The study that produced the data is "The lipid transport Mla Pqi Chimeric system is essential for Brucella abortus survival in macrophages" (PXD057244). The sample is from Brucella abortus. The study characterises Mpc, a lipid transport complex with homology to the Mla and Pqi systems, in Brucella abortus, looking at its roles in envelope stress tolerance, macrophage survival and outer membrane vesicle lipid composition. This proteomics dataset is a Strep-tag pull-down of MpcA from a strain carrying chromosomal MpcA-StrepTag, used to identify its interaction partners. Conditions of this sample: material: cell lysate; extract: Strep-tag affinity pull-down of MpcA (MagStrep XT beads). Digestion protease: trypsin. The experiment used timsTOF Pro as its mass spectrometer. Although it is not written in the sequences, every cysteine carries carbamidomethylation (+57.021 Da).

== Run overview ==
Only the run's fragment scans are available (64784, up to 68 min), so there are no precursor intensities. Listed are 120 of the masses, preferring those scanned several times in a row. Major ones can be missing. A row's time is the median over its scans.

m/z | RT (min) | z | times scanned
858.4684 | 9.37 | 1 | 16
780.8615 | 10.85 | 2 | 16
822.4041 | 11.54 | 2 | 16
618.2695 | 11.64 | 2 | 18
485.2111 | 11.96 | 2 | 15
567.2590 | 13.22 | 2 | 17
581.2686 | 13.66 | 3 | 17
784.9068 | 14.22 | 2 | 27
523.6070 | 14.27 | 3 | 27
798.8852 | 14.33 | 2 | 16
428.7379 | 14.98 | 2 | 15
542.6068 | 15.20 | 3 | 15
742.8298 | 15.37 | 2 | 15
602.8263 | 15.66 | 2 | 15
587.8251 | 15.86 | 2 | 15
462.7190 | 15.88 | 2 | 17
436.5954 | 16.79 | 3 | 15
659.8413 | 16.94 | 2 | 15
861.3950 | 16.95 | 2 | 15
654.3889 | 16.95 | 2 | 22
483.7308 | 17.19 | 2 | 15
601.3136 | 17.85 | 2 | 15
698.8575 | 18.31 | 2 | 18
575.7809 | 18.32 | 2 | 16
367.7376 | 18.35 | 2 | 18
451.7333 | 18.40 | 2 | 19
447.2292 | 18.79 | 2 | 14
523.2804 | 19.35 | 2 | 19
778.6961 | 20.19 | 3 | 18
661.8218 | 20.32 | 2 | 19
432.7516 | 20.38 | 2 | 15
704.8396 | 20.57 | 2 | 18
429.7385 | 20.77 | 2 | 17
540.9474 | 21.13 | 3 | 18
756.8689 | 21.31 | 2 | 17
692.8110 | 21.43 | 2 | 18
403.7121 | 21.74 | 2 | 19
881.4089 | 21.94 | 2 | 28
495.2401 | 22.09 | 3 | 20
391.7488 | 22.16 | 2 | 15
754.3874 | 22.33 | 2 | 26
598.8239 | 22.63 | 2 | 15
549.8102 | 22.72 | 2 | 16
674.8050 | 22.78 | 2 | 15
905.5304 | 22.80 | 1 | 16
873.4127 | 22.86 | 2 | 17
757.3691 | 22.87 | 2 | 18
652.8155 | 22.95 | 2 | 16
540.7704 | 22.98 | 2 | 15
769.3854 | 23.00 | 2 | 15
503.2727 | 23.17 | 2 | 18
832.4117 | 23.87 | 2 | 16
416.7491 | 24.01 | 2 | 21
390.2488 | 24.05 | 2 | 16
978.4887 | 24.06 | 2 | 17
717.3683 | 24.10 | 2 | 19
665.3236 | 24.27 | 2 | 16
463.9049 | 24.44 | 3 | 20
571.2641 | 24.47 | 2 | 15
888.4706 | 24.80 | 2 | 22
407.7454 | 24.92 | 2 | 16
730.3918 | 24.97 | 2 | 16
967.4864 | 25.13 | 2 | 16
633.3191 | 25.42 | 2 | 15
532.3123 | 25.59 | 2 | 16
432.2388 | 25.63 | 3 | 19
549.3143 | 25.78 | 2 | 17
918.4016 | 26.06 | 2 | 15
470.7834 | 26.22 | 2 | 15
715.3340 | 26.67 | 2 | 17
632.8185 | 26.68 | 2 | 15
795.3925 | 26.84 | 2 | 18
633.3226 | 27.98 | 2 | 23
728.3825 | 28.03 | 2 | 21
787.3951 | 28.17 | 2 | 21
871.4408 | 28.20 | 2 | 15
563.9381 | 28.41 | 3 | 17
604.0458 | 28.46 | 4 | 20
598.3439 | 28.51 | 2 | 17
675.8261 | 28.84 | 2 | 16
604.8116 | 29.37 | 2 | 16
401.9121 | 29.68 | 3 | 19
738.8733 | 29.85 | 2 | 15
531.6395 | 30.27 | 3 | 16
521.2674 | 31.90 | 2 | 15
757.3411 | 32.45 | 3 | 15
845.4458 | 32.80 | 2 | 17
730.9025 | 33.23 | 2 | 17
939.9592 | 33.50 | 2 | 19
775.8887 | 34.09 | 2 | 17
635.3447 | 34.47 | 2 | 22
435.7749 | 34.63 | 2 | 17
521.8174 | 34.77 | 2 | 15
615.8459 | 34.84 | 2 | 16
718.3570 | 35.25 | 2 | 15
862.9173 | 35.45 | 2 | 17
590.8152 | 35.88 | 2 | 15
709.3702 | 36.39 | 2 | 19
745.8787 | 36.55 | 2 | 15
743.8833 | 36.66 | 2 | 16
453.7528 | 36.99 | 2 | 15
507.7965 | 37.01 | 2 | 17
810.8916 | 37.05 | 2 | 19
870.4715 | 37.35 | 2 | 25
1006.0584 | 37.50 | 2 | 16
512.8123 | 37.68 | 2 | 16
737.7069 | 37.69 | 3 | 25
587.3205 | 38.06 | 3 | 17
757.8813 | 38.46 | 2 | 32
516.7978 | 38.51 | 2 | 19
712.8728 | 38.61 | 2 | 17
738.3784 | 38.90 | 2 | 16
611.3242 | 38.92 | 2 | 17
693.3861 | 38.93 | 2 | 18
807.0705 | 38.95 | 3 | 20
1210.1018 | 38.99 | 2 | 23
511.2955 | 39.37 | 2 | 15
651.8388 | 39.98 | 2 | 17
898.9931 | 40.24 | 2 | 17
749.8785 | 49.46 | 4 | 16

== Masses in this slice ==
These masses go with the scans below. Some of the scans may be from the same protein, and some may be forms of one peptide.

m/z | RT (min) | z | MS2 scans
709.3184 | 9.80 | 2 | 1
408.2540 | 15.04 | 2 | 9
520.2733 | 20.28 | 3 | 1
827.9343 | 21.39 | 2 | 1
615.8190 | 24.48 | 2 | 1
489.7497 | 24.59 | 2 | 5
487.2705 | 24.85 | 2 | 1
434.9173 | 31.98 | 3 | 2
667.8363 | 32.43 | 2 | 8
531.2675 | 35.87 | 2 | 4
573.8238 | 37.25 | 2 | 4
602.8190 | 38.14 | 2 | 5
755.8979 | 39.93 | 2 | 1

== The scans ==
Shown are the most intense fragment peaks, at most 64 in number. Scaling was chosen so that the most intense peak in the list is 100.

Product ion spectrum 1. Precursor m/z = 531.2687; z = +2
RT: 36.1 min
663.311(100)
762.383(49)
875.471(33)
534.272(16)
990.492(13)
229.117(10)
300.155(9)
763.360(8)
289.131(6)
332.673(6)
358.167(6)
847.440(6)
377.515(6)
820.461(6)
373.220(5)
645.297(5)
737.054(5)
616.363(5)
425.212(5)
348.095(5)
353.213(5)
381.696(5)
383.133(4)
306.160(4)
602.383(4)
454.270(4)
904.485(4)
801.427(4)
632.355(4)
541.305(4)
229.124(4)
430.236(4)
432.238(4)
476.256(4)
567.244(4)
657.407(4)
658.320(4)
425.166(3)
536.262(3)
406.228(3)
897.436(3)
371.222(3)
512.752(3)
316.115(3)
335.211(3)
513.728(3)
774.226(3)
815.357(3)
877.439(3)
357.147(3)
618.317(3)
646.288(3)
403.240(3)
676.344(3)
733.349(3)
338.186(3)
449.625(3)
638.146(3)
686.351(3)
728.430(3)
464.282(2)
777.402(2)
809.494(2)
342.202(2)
Peaks accounted for: 306.160 -> y2, 534.272 -> y4, 663.311 -> y5, 762.383 -> y6, 381.696 -> y6 2+, 875.471 -> y7, 990.492 -> y8, 300.155 -> b3, 289.131 -> y2-NH3, 645.297 -> y5-H2O, 646.288 -> y5-NH3, 229.117 -> int. DL, 342.202 -> int. LVE
Candidate sequences: {"ADLVEEVMR": 0.99}

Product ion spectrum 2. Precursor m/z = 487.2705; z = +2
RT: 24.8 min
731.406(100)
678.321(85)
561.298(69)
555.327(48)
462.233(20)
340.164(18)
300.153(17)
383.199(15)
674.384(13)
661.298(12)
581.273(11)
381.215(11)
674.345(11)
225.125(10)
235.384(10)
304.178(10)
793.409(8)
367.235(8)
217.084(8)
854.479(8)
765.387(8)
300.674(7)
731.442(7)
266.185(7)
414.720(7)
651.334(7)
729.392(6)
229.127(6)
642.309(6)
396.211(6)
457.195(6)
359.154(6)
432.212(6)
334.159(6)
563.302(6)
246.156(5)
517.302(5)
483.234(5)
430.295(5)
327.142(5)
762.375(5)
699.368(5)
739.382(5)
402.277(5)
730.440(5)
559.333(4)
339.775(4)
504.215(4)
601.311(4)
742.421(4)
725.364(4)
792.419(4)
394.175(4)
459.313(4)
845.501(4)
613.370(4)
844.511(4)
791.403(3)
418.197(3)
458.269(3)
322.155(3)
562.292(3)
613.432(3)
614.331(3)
Peaks accounted for: 246.156 -> y2, 462.233 -> y4, 561.298 -> y5, 674.384 -> y6, 731.406 -> y7, 300.153 -> b3, 229.127 -> y2-NH3, 225.125 -> b2-H2O
Candidate sequences: {"ELGIVTDAR": 0.99}

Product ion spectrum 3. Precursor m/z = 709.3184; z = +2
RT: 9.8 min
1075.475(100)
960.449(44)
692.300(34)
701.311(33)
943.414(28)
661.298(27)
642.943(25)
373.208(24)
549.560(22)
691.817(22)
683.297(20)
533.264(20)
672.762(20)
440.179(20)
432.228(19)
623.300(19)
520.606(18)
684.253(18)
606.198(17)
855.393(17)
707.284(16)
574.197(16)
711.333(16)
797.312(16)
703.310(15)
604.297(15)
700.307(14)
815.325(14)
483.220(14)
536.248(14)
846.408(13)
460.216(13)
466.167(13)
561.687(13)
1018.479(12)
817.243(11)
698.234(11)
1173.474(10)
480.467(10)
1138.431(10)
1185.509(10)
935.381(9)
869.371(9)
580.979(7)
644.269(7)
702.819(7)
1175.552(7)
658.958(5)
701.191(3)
Peaks accounted for: 432.228 -> y4, 533.264 -> y5, 604.297 -> y6, 846.408 -> y8, 960.449 -> y9, 1075.475 -> y10, 623.300 -> y12 2+, 943.414 -> y9-NH3, 440.179 -> b5-H2O, 797.312 -> b8-NH3, 700.307 -> precursor-H2O 2+
Candidate sequences: {"GDAVDNNQATGEAR": 0.99}

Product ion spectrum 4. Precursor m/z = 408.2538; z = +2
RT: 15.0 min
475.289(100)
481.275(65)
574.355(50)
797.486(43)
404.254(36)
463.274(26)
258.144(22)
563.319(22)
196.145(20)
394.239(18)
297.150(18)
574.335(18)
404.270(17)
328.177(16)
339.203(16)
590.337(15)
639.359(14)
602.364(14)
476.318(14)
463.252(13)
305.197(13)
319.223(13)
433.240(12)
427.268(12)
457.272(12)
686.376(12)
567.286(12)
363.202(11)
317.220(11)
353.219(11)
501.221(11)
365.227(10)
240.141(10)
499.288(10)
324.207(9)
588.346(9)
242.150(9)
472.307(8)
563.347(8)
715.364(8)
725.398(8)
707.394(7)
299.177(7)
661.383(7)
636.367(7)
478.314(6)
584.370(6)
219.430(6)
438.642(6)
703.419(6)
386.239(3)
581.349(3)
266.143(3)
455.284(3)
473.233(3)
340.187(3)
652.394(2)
Peaks accounted for: 317.220 -> y3, 404.254 -> y4, 475.289 -> y5, 574.355 -> y6, 242.150 -> b2, 499.288 -> b5, 386.239 -> y4-H2O, 457.272 -> y5-H2O, 481.275 -> b5-H2O, 258.144 -> int. VAS
Candidate sequences: {"QIVASVAK": 0.95}

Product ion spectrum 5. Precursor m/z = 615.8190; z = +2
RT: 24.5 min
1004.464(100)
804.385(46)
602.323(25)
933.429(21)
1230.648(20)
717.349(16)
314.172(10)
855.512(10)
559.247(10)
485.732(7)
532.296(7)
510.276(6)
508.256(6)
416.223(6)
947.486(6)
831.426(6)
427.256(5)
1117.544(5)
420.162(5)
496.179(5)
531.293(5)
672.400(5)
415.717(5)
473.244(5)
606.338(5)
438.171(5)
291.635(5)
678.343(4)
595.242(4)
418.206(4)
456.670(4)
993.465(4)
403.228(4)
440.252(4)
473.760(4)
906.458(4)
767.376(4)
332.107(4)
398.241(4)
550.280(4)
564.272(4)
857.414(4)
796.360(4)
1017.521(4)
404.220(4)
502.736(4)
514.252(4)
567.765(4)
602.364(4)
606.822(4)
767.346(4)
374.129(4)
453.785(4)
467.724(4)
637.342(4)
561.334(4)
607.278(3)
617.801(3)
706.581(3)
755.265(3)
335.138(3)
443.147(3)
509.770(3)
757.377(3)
Peaks accounted for: 418.206 -> y3, 531.293 -> y4, 602.323 -> y5, 514.252 -> y4-NH3, 606.822 -> precursor-H2O 2+
Candidate sequences: {"DGETILALDQR": 0.40}

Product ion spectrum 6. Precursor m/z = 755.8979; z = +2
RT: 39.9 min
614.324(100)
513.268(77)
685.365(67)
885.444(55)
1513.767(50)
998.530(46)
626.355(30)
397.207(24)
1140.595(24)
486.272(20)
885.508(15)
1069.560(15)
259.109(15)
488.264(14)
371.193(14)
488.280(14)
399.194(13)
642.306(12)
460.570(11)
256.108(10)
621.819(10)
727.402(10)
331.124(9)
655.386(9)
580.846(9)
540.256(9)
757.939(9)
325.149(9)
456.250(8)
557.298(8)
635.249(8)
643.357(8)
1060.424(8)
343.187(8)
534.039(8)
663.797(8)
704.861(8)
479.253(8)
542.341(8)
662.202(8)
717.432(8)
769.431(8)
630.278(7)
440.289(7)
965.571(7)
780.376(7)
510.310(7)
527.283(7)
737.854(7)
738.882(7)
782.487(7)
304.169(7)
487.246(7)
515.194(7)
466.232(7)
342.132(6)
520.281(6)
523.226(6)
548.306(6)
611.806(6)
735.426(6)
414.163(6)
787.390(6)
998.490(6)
Peaks accounted for: 486.272 -> y4, 557.298 -> y5, 614.324 -> y6, 685.365 -> y7, 885.444 -> y9, 998.530 -> y10, 1069.560 -> y11, 1140.595 -> y12, 371.193 -> b4, 513.268 -> b6, 626.355 -> b7
Candidate sequences: {"ADALAALEAAGAPVDR": 0.99}

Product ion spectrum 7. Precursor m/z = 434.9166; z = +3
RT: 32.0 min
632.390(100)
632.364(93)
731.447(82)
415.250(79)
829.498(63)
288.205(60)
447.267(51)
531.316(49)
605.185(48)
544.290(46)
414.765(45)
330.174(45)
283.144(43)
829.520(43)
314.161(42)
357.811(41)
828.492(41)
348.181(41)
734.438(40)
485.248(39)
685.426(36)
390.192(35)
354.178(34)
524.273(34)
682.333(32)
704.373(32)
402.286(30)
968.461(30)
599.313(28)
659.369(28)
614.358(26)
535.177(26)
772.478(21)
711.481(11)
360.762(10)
Peaks accounted for: 402.286 -> y3, 531.316 -> y4, 632.364 -> y5, 731.447 -> y6, 828.492 -> y7, 614.358 -> y5-H2O
Candidate sequences: {"VIDFPVTEVKR": 0.98}

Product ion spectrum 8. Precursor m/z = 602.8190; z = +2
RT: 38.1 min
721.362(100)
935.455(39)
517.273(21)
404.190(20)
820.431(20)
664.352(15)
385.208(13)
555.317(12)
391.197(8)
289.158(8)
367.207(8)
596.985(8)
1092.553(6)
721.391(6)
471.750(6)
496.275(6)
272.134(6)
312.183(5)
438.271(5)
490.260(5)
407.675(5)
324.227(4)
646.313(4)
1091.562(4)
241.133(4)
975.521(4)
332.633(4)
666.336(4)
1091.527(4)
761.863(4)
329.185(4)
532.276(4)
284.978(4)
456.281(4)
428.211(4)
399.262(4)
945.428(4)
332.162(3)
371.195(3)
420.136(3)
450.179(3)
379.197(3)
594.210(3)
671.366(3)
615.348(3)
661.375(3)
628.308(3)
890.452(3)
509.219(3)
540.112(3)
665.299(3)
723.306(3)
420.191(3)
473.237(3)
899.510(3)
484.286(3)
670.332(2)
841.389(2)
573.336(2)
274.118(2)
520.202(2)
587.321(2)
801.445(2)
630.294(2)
Peaks accounted for: nothing assigned
Candidate sequences: no reliable match

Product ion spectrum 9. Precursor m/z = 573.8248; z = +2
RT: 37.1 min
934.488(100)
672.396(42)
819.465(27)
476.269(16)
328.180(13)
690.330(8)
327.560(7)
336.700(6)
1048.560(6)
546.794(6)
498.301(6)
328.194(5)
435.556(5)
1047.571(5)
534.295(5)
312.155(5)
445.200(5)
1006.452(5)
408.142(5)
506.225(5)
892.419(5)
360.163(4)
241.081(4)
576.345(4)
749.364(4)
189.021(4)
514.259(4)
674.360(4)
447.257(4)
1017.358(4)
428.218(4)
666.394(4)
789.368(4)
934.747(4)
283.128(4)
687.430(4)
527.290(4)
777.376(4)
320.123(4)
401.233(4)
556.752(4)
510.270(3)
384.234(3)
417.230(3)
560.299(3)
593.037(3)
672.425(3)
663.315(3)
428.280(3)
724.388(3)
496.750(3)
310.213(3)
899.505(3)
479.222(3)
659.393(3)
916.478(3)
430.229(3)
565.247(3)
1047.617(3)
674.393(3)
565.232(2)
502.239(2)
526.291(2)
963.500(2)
Peaks accounted for: 476.269 -> y4, 672.396 -> y6, 336.700 -> y6 2+, 819.465 -> y7, 934.488 -> y8, 1047.571 -> y9, 401.233 -> y7-H2O 2+, 916.478 -> y8-H2O, 526.291 -> int. PVTEV
Candidate sequences: {"VIDFPVTEVK": 0.99}

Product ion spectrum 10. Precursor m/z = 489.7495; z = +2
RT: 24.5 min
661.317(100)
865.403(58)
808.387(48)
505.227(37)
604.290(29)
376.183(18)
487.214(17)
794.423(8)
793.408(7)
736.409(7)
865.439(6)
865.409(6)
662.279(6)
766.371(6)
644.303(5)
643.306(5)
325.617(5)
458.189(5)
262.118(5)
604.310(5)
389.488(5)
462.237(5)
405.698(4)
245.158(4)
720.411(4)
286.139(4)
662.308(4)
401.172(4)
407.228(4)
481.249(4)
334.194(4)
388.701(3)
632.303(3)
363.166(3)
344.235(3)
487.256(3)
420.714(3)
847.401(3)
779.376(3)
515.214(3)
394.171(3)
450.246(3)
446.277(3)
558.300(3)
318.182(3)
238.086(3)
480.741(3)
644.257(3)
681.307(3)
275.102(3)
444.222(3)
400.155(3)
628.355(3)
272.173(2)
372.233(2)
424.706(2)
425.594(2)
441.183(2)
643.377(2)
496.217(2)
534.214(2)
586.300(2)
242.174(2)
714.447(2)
Peaks accounted for: 376.183 -> y4, 505.227 -> y5, 604.290 -> y6, 661.317 -> y7, 808.387 -> y8, 865.403 -> y9, 318.182 -> b3, 487.214 -> y5-H2O, 643.306 -> y7-H2O, 847.401 -> y9-H2O, 480.741 -> precursor-H2O 2+, 262.118 -> int. GFG, 286.139 -> int. GVE
Candidate sequences: {"LGFGVEGDGK": 0.99}

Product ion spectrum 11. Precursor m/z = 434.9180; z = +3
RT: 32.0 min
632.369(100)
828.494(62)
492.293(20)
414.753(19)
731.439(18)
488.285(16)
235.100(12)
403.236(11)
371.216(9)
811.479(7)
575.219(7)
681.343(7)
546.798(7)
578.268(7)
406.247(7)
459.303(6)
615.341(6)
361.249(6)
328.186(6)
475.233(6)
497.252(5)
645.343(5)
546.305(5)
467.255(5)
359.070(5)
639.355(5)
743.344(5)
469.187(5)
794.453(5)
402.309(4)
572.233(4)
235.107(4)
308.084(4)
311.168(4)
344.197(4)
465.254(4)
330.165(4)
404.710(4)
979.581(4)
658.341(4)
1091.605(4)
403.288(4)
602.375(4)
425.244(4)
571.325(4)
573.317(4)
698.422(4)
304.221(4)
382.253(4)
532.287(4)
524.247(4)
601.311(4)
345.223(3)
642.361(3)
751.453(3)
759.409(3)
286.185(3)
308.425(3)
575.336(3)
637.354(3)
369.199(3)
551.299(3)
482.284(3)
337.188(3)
The same precursor as scan 7 and at about the same time. The peaks in common include scan 7's y5, y6 and y7.
Peaks accounted for: 632.369 -> y5, 731.439 -> y6, 828.494 -> y7, 414.753 -> y7 2+, 488.285 -> y8 2+, 328.186 -> b3, 286.185 -> y2-NH3, 615.341 -> y5-NH3, 330.165 -> int. VTE, 344.197 -> int. FPV
Candidate sequences: {"VIDFPVTEVKR": 0.90}

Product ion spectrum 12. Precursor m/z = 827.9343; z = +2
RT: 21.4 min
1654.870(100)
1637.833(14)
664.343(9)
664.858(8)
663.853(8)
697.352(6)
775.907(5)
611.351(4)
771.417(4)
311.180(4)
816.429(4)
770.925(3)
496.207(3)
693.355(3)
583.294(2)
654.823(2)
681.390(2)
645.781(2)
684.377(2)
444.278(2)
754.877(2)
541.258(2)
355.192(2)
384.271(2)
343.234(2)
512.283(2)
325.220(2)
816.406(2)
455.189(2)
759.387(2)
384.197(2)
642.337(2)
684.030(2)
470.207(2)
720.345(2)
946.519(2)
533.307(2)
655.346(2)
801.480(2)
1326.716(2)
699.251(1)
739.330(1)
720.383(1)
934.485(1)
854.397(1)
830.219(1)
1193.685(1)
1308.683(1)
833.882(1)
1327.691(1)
Peaks accounted for: 343.234 -> y3, 444.278 -> y4, 759.387 -> y7, 816.406 -> y8, 1326.716 -> y13, 663.853 -> y13 2+, 720.383 -> y14 2+, 770.925 -> y15 2+, 541.258 -> b5, 754.877 -> b15 2+, 325.220 -> y3-H2O, 1308.683 -> y13-H2O, 655.346 -> y13-NH3 2+, 693.355 -> b7-H2O, 1654.870 -> precursor
Candidate sequences: {"NTLPDAVKGEGETPVK": 0.90}

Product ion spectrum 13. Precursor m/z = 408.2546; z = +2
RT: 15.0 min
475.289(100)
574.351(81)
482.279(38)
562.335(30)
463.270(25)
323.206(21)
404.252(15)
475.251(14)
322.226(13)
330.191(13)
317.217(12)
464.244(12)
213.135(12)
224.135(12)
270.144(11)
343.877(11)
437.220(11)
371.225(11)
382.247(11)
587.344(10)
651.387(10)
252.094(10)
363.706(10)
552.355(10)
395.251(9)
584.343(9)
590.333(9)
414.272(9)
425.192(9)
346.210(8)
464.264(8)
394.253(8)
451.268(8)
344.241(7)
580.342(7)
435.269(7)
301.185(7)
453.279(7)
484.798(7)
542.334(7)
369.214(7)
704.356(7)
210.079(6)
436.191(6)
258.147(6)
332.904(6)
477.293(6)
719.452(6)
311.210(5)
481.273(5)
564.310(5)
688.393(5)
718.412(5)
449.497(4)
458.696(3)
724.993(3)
Same precursor as scan 4 and at about the same time. Recurring here: scan 4's y3, y4, y5 and y6.
Peaks accounted for: 317.217 -> y3, 404.252 -> y4, 475.289 -> y5, 574.351 -> y6, 323.206 -> b3-H2O, 481.273 -> b5-H2O, 580.342 -> b6-H2O, 651.387 -> b7-H2O, 258.147 -> int. VAS
Candidate sequences: {"QIVASVAK": 0.98}

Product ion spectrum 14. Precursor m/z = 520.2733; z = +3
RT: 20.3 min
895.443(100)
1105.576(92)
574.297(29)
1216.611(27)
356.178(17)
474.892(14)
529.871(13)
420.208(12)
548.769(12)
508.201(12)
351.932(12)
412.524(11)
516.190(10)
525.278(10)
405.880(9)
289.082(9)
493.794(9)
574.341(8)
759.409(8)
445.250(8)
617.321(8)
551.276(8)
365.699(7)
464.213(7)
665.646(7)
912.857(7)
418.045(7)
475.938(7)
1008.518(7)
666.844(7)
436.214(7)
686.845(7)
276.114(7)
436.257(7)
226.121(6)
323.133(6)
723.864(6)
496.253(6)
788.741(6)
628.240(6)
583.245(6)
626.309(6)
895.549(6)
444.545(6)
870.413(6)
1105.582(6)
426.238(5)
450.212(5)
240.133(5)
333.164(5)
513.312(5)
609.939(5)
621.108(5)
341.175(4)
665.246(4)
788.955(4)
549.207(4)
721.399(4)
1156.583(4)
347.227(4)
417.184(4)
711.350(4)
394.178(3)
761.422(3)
Peaks accounted for: 574.297 -> y6, 711.350 -> y7, 356.178 -> y7 2+, 895.443 -> y9, 1008.518 -> y10, 1105.576 -> y11, 617.321 -> y12 2+, 551.276 -> b5, 761.422 -> b7, 496.253 -> y10-NH3 2+, 1216.611 -> y12-NH3, 436.214 -> b4-H2O, 548.769 -> b11-NH3 2+, 226.121 -> int. PQ, 436.257 -> int. PQPL, 450.212 -> int. PSHGA
Candidate sequences: {"IDPQPLPSHGAVN[+0.9840]GR": 0.40}

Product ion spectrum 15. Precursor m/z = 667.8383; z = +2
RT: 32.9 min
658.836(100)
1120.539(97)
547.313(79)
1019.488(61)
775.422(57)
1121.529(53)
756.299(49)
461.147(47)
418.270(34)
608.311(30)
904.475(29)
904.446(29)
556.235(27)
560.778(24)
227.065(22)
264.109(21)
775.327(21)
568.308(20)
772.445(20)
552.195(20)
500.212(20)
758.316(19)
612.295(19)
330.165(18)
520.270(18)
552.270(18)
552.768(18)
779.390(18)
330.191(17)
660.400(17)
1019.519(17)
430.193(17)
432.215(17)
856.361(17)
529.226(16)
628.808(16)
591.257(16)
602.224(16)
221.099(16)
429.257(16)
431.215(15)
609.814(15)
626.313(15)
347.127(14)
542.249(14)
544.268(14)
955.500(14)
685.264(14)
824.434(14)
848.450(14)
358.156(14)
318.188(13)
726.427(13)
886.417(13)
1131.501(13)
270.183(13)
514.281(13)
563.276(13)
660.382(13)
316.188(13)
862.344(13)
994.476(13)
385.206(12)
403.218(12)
Peaks accounted for: 418.270 -> y4, 547.313 -> y5, 660.400 -> y6, 775.422 -> y7, 904.475 -> y8, 1019.488 -> y9, 1120.539 -> y10, 560.778 -> y10 2+, 316.188 -> b3, 431.215 -> b4, 552.270 -> y10-NH3 2+, 608.311 -> y11-H2O 2+, 542.249 -> b5-H2O, 658.836 -> precursor-H2O 2+, 552.768 -> y10-NH3 2+ isotope
Candidate sequences: {"TLTDEDLEALSK": 0.99}

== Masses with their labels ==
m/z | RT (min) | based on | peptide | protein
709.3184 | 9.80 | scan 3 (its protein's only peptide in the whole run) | GDAVDNNQATGEAR | BruAb2_0809 (rests on one peptide)
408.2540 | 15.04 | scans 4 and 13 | QIVASVAK | pheT
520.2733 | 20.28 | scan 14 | IDPQPLPSHGAVN[+0.9840]GR (only a guess) | pheT, if the peptide is right
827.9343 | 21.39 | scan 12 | NTLPDAVKGEGETPVK | pheT
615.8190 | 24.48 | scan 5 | DGETILALDQR (only a guess) | pheT, if the peptide is right
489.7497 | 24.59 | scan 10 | LGFGVEGDGK | pheT
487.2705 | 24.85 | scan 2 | ELGIVTDAR | pheT
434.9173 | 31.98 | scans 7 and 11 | VIDFPVTEVKR | pheT
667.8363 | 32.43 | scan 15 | TLTDEDLEALSK | pheT
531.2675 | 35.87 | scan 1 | ADLVEEVMR | pheT
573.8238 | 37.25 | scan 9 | VIDFPVTEVK | pheT
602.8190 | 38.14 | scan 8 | unknown | -
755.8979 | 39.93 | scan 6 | ADALAALEAAGAPVDR | pheT

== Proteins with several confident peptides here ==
- Scans 1, 2, 4, 6, 7, 9, 10, 11, 12, 13 and 15: 9 peptides of Phenylalanine--tRNA ligase beta subunit (pheT, Q57AD9). These scans cover residues 189-204, 351-359, 405-415, 433-442, 459-467, 621-636 and 777-796 of its 804 residues. Scans 5 and 14 may belong here too.